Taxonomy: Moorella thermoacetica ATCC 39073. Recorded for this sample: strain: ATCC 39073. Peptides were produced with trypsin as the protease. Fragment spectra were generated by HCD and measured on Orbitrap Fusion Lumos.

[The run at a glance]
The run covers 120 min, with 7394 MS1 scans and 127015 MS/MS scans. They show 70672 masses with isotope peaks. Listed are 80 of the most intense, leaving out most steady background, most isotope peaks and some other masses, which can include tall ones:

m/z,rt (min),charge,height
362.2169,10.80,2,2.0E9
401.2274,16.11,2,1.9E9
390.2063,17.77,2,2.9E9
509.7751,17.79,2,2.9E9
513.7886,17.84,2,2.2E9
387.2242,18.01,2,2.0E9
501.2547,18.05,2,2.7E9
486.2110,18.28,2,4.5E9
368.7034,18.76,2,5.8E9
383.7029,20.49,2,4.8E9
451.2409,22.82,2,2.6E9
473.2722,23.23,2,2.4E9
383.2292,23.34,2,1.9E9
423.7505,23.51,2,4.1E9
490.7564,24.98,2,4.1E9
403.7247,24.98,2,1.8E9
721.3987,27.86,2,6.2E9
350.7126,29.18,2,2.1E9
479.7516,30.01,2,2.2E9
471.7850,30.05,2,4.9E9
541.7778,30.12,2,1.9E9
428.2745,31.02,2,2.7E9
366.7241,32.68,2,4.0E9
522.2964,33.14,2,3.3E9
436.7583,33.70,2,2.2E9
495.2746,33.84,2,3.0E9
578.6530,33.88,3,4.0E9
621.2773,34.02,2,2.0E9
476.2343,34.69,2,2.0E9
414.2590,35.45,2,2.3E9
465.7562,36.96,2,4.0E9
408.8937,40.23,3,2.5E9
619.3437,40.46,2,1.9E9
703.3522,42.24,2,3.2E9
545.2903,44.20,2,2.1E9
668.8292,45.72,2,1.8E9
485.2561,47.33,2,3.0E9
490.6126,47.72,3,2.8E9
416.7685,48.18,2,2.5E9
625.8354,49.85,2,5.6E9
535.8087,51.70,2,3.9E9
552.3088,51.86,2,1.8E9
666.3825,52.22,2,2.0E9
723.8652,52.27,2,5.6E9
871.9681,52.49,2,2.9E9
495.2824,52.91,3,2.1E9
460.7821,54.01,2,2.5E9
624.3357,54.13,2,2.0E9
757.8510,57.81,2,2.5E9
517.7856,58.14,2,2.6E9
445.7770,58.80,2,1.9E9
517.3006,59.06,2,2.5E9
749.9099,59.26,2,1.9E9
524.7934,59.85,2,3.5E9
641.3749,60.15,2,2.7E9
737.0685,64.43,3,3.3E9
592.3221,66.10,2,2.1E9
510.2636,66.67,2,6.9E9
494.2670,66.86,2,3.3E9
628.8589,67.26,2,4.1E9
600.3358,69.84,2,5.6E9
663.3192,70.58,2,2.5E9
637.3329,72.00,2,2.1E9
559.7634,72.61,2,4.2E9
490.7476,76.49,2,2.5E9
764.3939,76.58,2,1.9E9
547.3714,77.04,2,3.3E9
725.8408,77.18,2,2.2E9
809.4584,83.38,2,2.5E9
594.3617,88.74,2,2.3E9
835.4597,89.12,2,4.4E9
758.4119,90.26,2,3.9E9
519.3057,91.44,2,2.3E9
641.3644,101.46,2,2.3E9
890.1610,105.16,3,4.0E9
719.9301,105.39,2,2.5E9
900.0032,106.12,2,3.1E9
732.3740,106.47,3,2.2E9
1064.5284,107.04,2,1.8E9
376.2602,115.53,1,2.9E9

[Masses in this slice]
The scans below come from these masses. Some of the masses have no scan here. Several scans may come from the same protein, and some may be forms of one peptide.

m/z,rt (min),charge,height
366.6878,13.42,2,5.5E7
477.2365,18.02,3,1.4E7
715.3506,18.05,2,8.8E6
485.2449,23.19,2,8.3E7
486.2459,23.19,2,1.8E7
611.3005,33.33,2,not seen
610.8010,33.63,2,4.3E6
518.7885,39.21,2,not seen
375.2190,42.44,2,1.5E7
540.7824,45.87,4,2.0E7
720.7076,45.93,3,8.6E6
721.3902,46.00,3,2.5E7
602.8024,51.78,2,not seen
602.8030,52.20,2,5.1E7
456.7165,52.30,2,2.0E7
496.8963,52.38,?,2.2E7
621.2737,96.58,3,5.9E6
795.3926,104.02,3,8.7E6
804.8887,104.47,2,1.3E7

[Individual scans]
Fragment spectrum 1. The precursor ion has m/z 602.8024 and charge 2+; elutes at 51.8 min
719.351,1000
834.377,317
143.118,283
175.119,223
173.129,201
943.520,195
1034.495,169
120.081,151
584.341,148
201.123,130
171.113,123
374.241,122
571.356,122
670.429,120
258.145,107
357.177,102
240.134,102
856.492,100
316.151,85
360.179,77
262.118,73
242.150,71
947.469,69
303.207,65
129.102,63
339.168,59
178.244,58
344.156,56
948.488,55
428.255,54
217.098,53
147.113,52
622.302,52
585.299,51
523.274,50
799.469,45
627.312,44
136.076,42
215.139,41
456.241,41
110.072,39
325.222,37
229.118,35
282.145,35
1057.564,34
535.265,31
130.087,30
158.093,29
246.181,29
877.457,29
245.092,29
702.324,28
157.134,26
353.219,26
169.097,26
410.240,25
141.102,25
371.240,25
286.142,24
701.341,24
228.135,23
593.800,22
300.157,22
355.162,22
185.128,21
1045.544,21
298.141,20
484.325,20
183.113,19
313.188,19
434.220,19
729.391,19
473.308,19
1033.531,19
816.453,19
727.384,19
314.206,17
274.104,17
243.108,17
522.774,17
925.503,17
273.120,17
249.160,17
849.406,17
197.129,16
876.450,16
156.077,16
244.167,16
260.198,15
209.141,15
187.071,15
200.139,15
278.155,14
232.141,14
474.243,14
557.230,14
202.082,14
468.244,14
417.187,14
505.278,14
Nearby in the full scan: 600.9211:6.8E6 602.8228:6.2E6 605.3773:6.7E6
Assignments: 175.119 y1+ +R | 434.220 y4+ +MGA | 535.265 y5+ +T | 622.302 y6+ +S | 719.351 y7+ +P | 360.179 y7++ | 834.377 y8+ +D | 947.469 y9+ +I | 1034.495 y10+ +S | 171.113 b2+ +GI | 258.145 b3+ +S | 158.093 y1-NH3+ | 417.187 y4-NH3+ | 701.341 y7-H2O+ | 702.324 y7-NH3+ | 240.134 b3-H2O+ | 353.219 b4-H2O+ | 468.244 b5-H2O+ | 143.118 a2+ | 593.800 prec-H2O++ | 173.129 internal-IS-CO | 183.113 internal-IS-H2O | 201.123 internal-IS | 229.118 internal-ID | 286.142 internal-PST | 298.141 internal-SID-H2O | 314.206 internal-ISI | 316.151 internal-SID
Candidate: GISIDPSTMGAR
Confidence in the match: high, 99%
Alternative assignments: -
Probably co-isolated: FNSGEVSLRPV/2 at m/z 602.82, with 215.139 y2+ | 262.118 b2+ | 371.240 y3+ | 484.325 y4+ | 571.356 y5+ | 670.429 y6+ | 799.469 y7+ | 856.492 y8+ | 943.520 y9+ | 1057.564 y10+

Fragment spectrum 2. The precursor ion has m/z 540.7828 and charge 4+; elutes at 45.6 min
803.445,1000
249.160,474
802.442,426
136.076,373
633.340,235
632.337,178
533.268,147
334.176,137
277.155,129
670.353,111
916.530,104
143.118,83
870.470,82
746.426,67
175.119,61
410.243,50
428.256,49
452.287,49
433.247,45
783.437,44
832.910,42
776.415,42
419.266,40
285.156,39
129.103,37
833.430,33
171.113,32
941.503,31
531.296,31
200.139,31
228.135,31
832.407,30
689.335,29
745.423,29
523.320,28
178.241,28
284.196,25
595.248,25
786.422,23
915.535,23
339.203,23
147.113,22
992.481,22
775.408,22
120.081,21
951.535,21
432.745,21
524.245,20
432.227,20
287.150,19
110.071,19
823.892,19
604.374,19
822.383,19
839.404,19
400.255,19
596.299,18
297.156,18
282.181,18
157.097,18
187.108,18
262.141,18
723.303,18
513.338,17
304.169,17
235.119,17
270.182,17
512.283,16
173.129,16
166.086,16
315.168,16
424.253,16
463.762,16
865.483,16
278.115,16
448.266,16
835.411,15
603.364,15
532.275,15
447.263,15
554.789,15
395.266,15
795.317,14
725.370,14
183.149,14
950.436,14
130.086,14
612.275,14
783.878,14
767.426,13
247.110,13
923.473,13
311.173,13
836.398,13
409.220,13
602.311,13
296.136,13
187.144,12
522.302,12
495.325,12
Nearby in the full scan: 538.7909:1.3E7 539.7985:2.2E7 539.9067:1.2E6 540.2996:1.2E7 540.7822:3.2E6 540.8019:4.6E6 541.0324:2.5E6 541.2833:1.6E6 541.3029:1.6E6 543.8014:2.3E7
Assignments: 147.113 y1+ +K | 262.141 y2+ +D | 512.283 y4+ +HI | 670.353 y6+ +GT | 783.437 y7+ +L | 870.470 y8+ +S | 941.503 y9+ +A | 783.878 y15++ | 832.407 y16++ +P | 157.097 b2+ +VG | 270.182 b3+ +I | 130.086 y1-NH3+ | 596.299 y5-NH3+ | 823.892 y16-NH3++ | 129.103 a2+ | 110.071 imm(H) | 832.910 y16++ iso1
Candidate: VGINLPHSASDQASLGTHIDK
Confidence in the match: fairly high, 90%
Alternative assignments: -

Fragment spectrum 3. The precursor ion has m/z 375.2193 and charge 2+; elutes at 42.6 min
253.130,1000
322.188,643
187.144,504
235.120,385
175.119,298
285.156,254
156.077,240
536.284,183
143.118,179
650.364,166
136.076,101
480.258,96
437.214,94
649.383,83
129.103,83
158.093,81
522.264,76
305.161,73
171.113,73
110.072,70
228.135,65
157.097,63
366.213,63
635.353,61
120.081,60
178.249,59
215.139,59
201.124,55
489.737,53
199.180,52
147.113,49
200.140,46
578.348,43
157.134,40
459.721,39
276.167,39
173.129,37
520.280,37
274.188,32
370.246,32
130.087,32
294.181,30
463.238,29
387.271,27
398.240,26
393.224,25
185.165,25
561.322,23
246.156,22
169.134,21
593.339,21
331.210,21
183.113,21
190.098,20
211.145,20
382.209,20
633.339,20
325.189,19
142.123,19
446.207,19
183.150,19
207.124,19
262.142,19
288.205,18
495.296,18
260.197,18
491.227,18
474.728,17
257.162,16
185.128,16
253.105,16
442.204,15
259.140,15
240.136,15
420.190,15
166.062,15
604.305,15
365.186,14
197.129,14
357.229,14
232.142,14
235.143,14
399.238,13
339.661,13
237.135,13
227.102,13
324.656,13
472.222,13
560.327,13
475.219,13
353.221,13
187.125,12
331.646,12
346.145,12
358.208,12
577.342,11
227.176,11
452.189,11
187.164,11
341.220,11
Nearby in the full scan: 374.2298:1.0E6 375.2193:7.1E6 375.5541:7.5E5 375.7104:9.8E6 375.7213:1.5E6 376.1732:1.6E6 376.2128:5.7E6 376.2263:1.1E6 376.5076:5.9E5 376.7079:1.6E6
Assignments: 156.077 y1+ +H | 253.130 y2+ +P | 366.213 y3+ +L | 480.258 y4+ +N | 593.339 y5+ +I | 650.364 y6+ +G | 157.097 b2+ +VG | 235.120 y2-H2O+ | 633.339 y6-NH3+ | 129.103 a2+ | 285.156 internal-GIN | 325.189 internal-NLP | 341.220 internal-INL | 398.240 internal-GINL | 110.072 imm(H)
Candidate: VGINLPH
Confidence in the match: high, 99%
Alternative assignments: -

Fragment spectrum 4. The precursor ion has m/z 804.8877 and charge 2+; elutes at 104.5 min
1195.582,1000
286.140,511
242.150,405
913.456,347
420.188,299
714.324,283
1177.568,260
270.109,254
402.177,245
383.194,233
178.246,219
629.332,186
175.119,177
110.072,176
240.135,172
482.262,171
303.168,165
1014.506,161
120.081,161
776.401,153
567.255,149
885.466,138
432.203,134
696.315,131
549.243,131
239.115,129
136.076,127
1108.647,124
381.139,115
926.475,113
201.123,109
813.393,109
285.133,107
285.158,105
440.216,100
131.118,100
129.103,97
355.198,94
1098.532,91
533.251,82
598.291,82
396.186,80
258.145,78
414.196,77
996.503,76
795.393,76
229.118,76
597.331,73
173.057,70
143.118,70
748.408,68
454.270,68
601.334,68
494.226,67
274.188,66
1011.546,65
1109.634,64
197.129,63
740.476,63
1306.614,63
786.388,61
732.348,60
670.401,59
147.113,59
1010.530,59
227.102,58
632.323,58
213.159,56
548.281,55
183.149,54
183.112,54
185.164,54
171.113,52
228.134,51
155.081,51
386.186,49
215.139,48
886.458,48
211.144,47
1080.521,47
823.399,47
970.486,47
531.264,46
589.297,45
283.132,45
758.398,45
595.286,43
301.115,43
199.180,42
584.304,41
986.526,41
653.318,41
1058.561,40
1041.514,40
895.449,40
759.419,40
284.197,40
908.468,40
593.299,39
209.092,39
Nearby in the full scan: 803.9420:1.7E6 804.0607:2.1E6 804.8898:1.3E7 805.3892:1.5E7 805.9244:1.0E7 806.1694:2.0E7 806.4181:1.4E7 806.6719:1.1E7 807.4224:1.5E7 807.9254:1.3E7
Assignments: 283.132 y2+ +TY | 420.188 y3+ +H | 567.255 y4+ +F | 714.324 y5+ +F | 813.393 y6+ +V | 926.475 y7+ +L | 1041.514 y8+ +D | 1098.532 y9+ +G | 1195.582 y10+ +P | 598.291 y10++ | 173.057 b2+ +GD | 286.140 b3+ +L | 414.196 b4+ +Q | 895.449 b9+ | 402.177 y3-H2O+ | 549.243 y4-H2O+ | 696.315 y5-H2O+ | 795.393 y6-H2O+ | 908.468 y7-H2O+ | 1080.521 y9-H2O+ | 1177.568 y10-H2O+ | 589.297 y10-H2O++ | 1306.614 y11-NH3+ | 653.318 y11-H2O++ | 396.186 b4-H2O+ | 494.226 b5-NH3+ | 258.145 a3+ | 155.081 internal-PG | 185.164 internal-LV-CO | 201.123 internal-DL-CO | 213.159 internal-LV | 229.118 internal-DL | 239.115 internal-HT | 242.150 internal-LQ | 270.109 internal-PGD | 285.133 internal-FH | 383.194 internal-PGDL | 386.186 internal-FHT | 432.203 internal-FFH | 482.262 internal-PGDLV | 533.251 internal-FFHT | 629.332 internal-PGDLVF | 110.072 imm(H) | 120.081 imm(F) | 136.076 imm(Y)
Candidate: GDLQPGDLVFFHTY
Confidence in the match: high, 99%
Alternative assignments: -

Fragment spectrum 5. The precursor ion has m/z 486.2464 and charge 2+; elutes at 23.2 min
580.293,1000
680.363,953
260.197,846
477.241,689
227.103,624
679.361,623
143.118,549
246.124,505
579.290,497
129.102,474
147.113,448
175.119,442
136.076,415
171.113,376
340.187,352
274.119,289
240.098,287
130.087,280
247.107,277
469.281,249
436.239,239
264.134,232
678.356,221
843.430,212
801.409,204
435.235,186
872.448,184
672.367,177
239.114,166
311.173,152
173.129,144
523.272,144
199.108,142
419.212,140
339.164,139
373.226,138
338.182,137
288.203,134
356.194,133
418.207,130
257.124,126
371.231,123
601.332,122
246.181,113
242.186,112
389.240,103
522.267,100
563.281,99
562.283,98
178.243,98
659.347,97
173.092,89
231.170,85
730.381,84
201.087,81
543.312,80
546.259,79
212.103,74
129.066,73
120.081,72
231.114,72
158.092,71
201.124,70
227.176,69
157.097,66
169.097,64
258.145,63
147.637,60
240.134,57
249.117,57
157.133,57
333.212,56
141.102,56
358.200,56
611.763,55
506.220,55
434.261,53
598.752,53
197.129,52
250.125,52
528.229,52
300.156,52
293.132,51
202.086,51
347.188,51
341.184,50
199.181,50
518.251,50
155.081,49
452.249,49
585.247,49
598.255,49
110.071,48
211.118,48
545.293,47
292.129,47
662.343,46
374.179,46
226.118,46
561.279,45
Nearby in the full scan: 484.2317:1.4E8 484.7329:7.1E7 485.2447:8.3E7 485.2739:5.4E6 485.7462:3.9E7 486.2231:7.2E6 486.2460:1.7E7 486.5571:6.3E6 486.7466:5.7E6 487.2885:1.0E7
Assignments: 175.119 y1+ +R | 338.182 y2+ +Y | 435.235 y3+ +P | 522.267 y4+ +S | 579.290 y5+ +G | 678.356 y6+ +V | 292.129 b2+ +QY | 158.092 y1-NH3+ | 418.207 y3-NH3+ | 561.279 y5-H2O+ | 274.119 b2-H2O+ | 264.134 a2+ | 136.076 imm(Y) | 523.272 y4+ iso1 | 562.283 y5-H2O+ iso1 | 580.293 y5+ iso1 | 679.361 y6+ iso1 | 680.363 y6+ iso2
Candidate: QYVGSPYR selected as M+2
Confidence in the match: high, 99%
Alternative assignments: -

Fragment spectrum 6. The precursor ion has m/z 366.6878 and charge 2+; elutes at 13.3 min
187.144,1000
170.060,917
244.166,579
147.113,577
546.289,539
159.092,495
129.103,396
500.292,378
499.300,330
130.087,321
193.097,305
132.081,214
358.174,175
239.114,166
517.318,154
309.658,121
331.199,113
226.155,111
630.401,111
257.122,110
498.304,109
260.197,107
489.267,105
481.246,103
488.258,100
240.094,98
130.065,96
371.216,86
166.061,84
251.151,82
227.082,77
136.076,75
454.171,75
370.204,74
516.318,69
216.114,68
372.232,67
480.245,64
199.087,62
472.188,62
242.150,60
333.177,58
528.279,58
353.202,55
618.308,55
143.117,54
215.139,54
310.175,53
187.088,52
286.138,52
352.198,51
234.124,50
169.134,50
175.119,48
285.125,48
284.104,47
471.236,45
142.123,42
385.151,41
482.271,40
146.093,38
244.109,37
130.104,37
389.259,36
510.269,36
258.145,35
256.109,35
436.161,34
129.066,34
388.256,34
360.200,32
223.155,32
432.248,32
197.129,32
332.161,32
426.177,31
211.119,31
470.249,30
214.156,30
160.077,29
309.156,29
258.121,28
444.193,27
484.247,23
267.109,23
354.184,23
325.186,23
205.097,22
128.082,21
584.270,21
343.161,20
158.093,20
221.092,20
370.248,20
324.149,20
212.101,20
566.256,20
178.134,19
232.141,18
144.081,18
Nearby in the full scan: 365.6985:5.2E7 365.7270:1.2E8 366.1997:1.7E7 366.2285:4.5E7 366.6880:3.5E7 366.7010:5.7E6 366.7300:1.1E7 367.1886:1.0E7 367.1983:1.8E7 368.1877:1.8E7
Assignments: 147.113 y1+ +K | 244.166 y2+ +P | 331.199 y3+ +S | 432.248 y4+ +T | 489.267 y5+ +G | 546.289 y6+ +G | 244.109 b2+ +WG | 129.103 y1-H2O+ | 130.087 y1-NH3+ | 226.155 y2-H2O+ | 528.279 y6-H2O+ | 216.114 a2+ | 358.174 prec-NH3++ | 286.138 internal-TSP | 343.161 internal-GTSP | 159.092 imm(W) | 130.104 y1-H2O+ iso1
Candidate: WGGTSPK
Confidence in the match: high, 99%
Alternative assignments: -

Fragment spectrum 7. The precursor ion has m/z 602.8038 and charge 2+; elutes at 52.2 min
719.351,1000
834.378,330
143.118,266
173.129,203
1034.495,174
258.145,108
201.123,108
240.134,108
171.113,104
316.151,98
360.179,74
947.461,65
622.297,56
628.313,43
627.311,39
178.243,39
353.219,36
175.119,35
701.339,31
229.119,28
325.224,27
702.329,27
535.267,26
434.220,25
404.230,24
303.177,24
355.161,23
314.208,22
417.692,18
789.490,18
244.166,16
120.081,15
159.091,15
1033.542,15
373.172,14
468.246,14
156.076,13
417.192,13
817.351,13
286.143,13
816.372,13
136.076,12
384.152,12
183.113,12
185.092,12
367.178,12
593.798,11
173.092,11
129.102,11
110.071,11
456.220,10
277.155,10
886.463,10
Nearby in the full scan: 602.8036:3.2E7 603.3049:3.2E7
The same precursor as scan 1 and at about the same time. Recurring here: scan 1's y4+, y5+, y6+, y7+, y7++, y8+, y9+ and y10+.
Assignments: 175.119 y1+ +R | 303.177 y3+ +GA | 434.220 y4+ +M | 535.267 y5+ +T | 622.297 y6+ +S | 719.351 y7+ +P | 360.179 y7++ | 834.378 y8+ +D | 417.692 y8++ | 947.461 y9+ +I | 1034.495 y10+ +S | 171.113 b2+ +GI | 258.145 b3+ +S | 417.192 y4-NH3+ | 701.339 y7-H2O+ | 702.329 y7-NH3+ | 816.372 y8-H2O+ | 817.351 y8-NH3+ | 240.134 b3-H2O+ | 353.219 b4-H2O+ | 468.246 b5-H2O+ | 143.118 a2+ | 593.798 prec-H2O++ | 173.129 internal-IS-CO | 183.113 internal-IS-H2O | 185.092 internal-PS | 201.123 internal-IS | 229.119 internal-ID | 314.208 internal-ISI | 316.151 internal-SID
Candidate: GISIDPSTMGAR
Confidence in the match: high, 99%
Alternative assignments: -

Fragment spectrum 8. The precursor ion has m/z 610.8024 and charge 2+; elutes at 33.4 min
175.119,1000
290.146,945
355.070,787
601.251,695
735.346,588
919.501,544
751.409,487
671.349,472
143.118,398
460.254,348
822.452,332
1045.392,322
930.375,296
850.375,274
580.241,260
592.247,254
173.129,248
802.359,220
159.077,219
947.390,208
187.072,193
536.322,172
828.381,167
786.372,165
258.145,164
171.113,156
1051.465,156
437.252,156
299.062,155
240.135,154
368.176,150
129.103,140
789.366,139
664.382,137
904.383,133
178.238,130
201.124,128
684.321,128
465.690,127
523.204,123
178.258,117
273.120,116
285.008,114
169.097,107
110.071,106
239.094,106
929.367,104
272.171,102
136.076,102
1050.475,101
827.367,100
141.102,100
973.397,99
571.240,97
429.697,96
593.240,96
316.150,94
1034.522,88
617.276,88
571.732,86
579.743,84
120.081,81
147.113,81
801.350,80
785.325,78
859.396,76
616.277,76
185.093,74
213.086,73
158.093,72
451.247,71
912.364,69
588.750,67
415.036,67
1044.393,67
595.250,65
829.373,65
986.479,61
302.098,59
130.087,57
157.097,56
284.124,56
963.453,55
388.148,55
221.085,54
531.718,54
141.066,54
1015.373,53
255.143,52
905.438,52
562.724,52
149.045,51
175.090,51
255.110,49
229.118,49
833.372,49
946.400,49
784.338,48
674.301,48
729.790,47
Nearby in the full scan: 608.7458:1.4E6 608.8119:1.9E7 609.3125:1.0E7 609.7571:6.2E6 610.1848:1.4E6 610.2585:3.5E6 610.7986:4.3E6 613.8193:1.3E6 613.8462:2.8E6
Compared with scan 7, the neutral mass is about 16.00 Da heavier. Recurring here: scan 7's b2+, b3+ and y1+. Moved by the same mass, divided by the ion's charge: scan 7's y7+ to 735.346, y7++ to 368.176, y8+ to 850.375, y9+ to 963.453.
Assignments: 175.119 y1+ +R | 735.346 y7+ | 368.176 y7++ | 850.375 y8+ +D | 963.453 y9+ +I | 171.113 b2+ +GI | 258.145 b3+ +S | 158.093 y1-NH3+ | 671.349 y7-CH4SO+ | 786.372 y8-CH4SO+ | 240.135 b3-H2O+ | 143.118 a2+
Candidate: GISIDPSTM(ox)GAR
Confidence in the match: fairly high, 90%
Alternative assignments: -

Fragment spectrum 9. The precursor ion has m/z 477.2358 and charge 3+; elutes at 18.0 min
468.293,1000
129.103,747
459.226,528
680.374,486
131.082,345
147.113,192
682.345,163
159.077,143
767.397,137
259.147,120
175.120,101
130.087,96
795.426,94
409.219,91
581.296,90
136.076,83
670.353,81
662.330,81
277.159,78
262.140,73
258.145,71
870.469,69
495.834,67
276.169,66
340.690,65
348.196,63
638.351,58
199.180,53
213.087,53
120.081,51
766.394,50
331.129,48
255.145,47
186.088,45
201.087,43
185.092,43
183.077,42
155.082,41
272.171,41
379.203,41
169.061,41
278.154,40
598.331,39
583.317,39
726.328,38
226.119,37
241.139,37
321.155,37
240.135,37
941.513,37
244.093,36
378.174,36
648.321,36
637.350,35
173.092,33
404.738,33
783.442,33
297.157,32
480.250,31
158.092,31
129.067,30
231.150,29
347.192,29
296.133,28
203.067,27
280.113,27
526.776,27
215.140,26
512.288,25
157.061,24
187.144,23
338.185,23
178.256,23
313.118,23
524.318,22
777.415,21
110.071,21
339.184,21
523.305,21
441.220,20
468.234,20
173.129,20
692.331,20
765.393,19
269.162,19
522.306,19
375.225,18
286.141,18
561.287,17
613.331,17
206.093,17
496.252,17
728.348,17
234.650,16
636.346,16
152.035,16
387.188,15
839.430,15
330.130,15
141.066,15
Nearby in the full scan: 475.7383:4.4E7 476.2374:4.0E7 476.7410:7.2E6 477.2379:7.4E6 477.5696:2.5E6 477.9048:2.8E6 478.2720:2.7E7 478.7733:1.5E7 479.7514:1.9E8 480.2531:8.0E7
Compared with scan 2, this peptide measures about 730.42 Da lighter. Shared peaks include scan 2's y1+, y2+, y4+, y6+, y7+, y8+ and y9+.
Assignments: 147.113 y1+ +K | 262.140 y2+ +D | 375.225 y3+ +I | 512.288 y4+ +H | 613.331 y5+ +T | 670.353 y6+ +G | 783.442 y7+ +L | 870.469 y8+ +S | 941.513 y9+ +A | 159.077 b2+ +SA | 129.103 y1-H2O+ | 130.087 y1-NH3+ | 526.776 y10-NH3++ | 141.066 b2-H2O+ | 131.082 a2+ | 110.071 imm(H)
Candidate: SASDQASLGTHIDK
Confidence in the match: high, 99%
Alternative assignments: -

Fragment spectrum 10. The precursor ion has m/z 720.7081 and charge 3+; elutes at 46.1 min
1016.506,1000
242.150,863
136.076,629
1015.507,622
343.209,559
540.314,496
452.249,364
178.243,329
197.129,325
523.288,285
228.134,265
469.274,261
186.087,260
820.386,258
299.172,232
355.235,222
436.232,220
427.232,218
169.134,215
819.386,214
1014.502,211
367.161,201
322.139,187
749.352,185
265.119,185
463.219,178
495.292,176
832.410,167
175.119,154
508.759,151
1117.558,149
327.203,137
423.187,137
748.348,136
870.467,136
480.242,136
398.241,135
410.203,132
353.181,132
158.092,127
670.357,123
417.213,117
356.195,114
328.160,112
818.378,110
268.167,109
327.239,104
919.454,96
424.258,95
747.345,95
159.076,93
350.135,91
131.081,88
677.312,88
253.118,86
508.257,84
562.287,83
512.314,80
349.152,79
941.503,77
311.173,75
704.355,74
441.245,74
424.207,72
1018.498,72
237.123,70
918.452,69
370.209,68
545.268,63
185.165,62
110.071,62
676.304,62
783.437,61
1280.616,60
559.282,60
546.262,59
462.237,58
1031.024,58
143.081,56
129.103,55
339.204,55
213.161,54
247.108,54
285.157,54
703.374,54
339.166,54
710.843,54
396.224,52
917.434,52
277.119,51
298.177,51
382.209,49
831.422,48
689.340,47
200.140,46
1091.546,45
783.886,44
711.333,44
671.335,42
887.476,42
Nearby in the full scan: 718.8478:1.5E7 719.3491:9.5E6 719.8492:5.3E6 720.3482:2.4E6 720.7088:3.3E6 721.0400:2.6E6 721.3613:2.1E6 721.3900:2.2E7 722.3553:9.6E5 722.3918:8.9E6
The same neutral mass as scan 2, at another charge. The peaks in common include that scan's y6+, y7+, y8+, y9+, y15++ and y16++.
Assignments: 670.357 y6+ | 783.437 y7+ +L | 870.467 y8+ +S | 941.503 y9+ +A | 783.886 y15++ | 832.410 y16++ +P | 1031.024 y20++ | 1091.546 b11+ | 689.340 b14++ +QAS | 427.232 y8-NH3++ | 480.242 b10-NH3++ | 129.103 a2+ | 110.071 imm(H)
Candidate: VGINLPHSASDQASLGTHIDK
Confidence in the match: fairly high, 90%
Alternative assignments: -

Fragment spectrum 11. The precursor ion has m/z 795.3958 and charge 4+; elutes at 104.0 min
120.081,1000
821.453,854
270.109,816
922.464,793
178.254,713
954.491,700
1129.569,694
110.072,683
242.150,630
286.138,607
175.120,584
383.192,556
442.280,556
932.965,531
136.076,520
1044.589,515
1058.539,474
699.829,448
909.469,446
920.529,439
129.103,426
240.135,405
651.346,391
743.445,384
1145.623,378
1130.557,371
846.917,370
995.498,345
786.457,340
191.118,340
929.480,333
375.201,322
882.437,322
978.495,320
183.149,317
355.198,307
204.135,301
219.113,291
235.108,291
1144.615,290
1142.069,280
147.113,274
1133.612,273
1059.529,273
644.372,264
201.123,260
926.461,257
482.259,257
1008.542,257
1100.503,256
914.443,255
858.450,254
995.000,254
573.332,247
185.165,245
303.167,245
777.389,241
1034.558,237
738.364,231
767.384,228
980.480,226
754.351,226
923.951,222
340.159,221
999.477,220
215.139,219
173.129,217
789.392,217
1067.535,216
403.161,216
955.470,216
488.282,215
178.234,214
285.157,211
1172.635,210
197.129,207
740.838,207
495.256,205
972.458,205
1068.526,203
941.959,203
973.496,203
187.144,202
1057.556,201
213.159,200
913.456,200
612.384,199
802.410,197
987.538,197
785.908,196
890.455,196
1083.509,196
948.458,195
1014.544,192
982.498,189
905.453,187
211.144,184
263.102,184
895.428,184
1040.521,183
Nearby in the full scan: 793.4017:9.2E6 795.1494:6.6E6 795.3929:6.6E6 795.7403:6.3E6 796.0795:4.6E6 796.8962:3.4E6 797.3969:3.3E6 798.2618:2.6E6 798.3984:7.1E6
Assignments: 147.113 y1+ +K | 204.135 y2+ +G | 375.201 y4+ +GN | 488.282 y5+ +L | 651.346 y6+ +Y | 821.453 y8+ +GI | 920.529 y9+ +V | 1144.615 y11+ +SH | 926.461 y17++ | 995.000 y18++ +H | 1068.526 y19++ +F | 1142.069 y20++ +F | 286.138 b3+ +GDL | 129.103 y1-H2O+ | 785.908 y15-NH3++ | 1059.529 y19-H2O++ | 270.109 internal-PGD | 285.157 internal-LGN | 383.192 internal-PGDL | 482.259 internal-PGDLV | 110.072 imm(H) | 120.081 imm(F) | 136.076 imm(Y) | 995.498 y18++ iso1 | 1145.623 y11+ iso1
Candidate: GDLQPGDLVFFHTYSQDISHVGIYLGNGK selected as M+1
Confidence in the match: medium, 80%
Alternative assignments: GDLQ(deam)PGDLVFFHTYSQDISHVGIYLGNGK [very low, 10%]

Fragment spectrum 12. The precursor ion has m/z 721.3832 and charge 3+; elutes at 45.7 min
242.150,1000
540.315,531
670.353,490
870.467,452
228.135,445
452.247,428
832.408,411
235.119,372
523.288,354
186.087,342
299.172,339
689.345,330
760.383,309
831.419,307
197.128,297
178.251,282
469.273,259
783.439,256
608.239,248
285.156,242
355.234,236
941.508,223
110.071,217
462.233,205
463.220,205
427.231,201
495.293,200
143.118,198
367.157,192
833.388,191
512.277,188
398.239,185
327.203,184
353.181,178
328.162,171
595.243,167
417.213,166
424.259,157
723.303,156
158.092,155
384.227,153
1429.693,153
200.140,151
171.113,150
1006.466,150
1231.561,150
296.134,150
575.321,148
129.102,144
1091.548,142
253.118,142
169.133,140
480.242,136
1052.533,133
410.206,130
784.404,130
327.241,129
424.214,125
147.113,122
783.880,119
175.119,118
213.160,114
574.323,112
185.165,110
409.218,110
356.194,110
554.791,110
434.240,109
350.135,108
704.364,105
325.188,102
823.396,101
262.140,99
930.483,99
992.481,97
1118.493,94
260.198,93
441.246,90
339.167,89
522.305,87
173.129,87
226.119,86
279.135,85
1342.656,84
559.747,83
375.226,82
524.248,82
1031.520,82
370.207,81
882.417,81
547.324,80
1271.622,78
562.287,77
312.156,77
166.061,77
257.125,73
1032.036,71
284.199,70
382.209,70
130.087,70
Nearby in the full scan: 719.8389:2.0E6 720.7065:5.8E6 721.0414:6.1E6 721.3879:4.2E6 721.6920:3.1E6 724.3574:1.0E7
Assignments: 147.113 y1+ +K | 262.140 y2+ +D | 375.226 y3+ +I | 512.277 y4+ +H | 670.353 y6+ +GT | 783.439 y7+ +L | 870.467 y8+ +S | 941.508 y9+ +A | 1271.622 y12+ +SDQ | 1342.656 y13+ +A | 1429.693 y14+ +S | 783.880 y15++ +H | 832.408 y16++ +P | 384.227 b4+ | 1091.548 b11+ | 689.345 b14++ +QAS | 130.087 y1-NH3+ | 427.231 y8-NH3++ | 1052.533 y10-NH3+ | 823.396 y16-H2O++ | 129.102 a2+ | 285.156 internal-GIN | 296.134 internal-HSA | 325.188 internal-NLP | 398.239 internal-GINL | 409.218 internal-LGTH | 110.071 imm(H)
Candidate: VGINLPHSASDQASLGTHIDK selected as M+2
Confidence in the match: fairly high, 90%
Alternative assignments: -

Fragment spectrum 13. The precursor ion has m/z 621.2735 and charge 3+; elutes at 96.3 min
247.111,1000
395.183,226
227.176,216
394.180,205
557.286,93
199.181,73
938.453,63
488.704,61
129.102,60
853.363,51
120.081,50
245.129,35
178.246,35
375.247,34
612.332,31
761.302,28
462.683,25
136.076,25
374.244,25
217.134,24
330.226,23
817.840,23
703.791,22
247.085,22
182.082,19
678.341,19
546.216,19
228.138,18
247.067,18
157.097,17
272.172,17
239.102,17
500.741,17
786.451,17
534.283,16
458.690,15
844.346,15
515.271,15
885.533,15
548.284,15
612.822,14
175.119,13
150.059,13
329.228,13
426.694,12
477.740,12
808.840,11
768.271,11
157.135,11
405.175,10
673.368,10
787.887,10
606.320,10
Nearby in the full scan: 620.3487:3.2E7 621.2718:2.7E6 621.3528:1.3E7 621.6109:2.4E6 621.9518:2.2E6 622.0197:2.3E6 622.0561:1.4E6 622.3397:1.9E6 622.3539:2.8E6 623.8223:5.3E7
Assignments: 175.119 y1+ +R | 272.172 y2+ +P | 515.271 y4+ +WG | 678.341 y5+ +Y | 938.453 y7+ +PY | 703.791 y11++ | 761.302 y12++ +D | 817.840 y13++ +I | 853.363 y14++ +A | 157.097 b2+ +GV | 228.138 b3+ +A | 808.840 y13-H2O++ | 129.102 a2+ | 136.076 imm(Y)
Candidate: GVAIDSIDDPYYWGPR and a calcium ion in place of two protons (+37.947 Da), position not fixed by the fragments
Confidence in the match: low, 40%
Alternative assignments: another sequence or form [low, 60%]

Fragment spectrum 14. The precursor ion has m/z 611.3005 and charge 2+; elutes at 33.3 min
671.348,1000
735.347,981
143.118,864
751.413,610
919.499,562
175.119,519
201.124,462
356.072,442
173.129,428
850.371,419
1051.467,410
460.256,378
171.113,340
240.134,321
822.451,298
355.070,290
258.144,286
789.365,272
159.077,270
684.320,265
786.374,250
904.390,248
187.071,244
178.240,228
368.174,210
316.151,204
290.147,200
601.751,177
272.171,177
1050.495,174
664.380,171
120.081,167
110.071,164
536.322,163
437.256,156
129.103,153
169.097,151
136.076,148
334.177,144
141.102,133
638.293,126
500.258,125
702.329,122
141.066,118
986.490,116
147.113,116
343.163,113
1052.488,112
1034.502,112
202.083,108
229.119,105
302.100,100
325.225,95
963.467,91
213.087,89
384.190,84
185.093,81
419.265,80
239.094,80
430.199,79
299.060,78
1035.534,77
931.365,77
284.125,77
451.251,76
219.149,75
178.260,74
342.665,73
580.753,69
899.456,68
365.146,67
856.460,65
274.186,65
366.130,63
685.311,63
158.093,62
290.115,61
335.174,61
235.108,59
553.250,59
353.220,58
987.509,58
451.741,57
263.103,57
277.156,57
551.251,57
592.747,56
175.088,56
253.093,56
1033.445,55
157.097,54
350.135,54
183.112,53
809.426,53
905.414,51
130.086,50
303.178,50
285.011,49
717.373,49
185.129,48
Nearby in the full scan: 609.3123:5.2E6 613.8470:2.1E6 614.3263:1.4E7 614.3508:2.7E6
Assignments: 175.119 y1+ +R | 303.178 y3+ +GA | 638.293 y6+ +STM(ox) | 735.347 y7+ +P | 368.174 y7++ | 850.371 y8+ +D | 963.467 y9+ +I | 1050.495 y10+ +S | 171.113 b2+ +GI | 258.144 b3+ +S | 158.093 y1-NH3+ | 671.348 y7-CH4SO+ | 786.374 y8-CH4SO+ | 899.456 y9-CH4SO+ | 986.490 y10-CH4SO+ | 240.134 b3-H2O+ | 353.220 b4-H2O+ | 143.118 a2+ | 316.151 internal-SID
Candidate: GISIDPSTM(ox)GAR selected as M+1
Confidence in the match: high, 99%
Alternative assignments: -

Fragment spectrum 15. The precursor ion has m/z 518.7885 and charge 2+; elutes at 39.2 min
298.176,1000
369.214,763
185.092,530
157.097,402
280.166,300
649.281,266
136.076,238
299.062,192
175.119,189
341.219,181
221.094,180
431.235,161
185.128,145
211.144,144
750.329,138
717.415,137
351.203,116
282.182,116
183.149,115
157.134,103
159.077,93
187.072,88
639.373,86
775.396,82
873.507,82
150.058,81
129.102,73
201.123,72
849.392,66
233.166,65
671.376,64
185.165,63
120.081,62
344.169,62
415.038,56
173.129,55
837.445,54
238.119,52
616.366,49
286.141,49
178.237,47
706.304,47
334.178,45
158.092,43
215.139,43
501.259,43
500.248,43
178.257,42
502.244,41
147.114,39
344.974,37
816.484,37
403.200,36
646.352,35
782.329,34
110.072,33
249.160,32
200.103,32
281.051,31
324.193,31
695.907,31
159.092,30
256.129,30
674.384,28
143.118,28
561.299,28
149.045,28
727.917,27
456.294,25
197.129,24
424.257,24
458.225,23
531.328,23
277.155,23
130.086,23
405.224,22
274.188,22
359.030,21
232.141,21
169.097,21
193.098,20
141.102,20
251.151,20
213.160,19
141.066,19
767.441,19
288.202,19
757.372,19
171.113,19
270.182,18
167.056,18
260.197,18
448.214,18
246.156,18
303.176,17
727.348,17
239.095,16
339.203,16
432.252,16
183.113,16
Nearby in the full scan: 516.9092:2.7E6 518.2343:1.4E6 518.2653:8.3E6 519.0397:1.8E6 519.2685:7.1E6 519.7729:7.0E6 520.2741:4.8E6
Assignments: 147.114 y1+ +K | 260.197 y2+ +I | 616.366 y5+ +VEQ | 717.415 y6+ +T | 816.484 y7+ +V | 873.507 y8+ +G | 221.094 b2+ +YG | 129.102 y1-H2O+ | 130.086 y1-NH3+ | 403.200 b4-H2O+ | 193.098 a2+ | 136.076 imm(Y)
Candidate: YGVTVEQIK
Confidence in the match: fairly high, 90%
Alternative assignments: -

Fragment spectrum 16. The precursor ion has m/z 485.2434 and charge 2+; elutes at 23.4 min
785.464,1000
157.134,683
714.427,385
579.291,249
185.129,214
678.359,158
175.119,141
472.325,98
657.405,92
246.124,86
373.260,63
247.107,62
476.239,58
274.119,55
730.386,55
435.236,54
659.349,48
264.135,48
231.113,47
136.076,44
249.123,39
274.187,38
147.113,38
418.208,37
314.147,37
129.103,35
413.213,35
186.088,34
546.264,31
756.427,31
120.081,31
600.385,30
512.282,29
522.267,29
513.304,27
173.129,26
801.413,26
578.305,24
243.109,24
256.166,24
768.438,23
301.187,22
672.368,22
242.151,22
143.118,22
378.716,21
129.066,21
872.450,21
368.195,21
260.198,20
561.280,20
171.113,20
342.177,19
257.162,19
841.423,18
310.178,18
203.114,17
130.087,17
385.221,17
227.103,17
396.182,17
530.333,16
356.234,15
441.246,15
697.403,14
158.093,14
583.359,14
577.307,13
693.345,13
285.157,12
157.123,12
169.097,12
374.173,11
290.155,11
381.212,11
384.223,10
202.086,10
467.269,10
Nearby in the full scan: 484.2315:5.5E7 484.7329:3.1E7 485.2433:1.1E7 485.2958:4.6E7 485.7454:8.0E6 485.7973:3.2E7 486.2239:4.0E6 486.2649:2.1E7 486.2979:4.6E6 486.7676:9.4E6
Assignments: 175.119 y1+ +R | 435.236 y3+ +PY | 522.267 y4+ +S | 579.291 y5+ +G | 678.359 y6+ +V | 841.423 y7+ +Y | 158.093 y1-NH3+ | 418.208 y3-NH3+ | 561.280 y5-H2O+ | 274.119 b2-H2O+ | 374.173 b3-NH3+ | 264.135 a2+ | 476.239 prec-H2O++ | 136.076 imm(Y)
Candidate: QYVGSPYR
Confidence in the match: high, 99%
Alternative assignments: -
Probably co-isolated: AIAGGQVVVR/2 at m/z 485.30, with 185.129 b2+ | 256.166 b3+ | 274.187 y2+ | 373.260 y3+ | 472.325 y4+ | 600.385 y5+ | 657.405 y6+ | 714.427 y7+ | 785.464 y8+

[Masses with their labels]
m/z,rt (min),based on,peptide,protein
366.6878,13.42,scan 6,WGGTSPK,NLP/P60 (Q2RGP3)
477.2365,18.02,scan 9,SASDQASLGTHIDK,NLP/P60 (Q2RGP3)
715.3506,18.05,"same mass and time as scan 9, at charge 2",SASDQASLGTHIDK,NLP/P60 (Q2RGP3)
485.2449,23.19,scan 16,QYVGSPYR,NLP/P60 (Q2RGP3)
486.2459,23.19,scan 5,QYVGSPYR selected as M+2,NLP/P60 (Q2RGP3)
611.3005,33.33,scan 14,GISIDPSTM(ox)GAR selected as M+1,NLP/P60 (Q2RGP3)
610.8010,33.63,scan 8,GISIDPSTM(ox)GAR,NLP/P60 (Q2RGP3)
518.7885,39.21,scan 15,YGVTVEQIK,NLP/P60 (Q2RGP3)
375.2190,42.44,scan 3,VGINLPH,NLP/P60 (Q2RGP3)
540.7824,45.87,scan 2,VGINLPHSASDQASLGTHIDK,NLP/P60 (Q2RGP3)
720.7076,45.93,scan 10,VGINLPHSASDQASLGTHIDK,NLP/P60 (Q2RGP3)
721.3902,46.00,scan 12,VGINLPHSASDQASLGTHIDK selected as M+2,NLP/P60 (Q2RGP3)
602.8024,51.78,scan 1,GISIDPSTMGAR,NLP/P60 (Q2RGP3)
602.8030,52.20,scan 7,GISIDPSTMGAR,NLP/P60 (Q2RGP3)
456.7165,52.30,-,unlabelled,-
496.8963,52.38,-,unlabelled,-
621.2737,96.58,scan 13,"GVAIDSIDDPYYWGPR plus a calcium ion in place of two protons (+37.947 Da), site not determined (only a guess)","NLP/P60 (Q2RGP3), if the peptide is right"
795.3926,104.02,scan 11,GDLQPGDLVFFHTYSQDISHVGIYLGNGK selected as M+1 (uncertain),NLP/P60 (Q2RGP3)
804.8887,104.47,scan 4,GDLQPGDLVFFHTY,NLP/P60 (Q2RGP3)

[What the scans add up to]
- Scans 1, 2, 3, 4, 5, 6, 7, 8, 9, 10, 11, 12, 14, 15 and 16: 9 peptides of NLP/P60 (Moth_2104, Q2RGP3). These scans cover residues 45-53, 90-101, 108-122 and 137-186 of its 217 residues. Scan 13 may belong here too.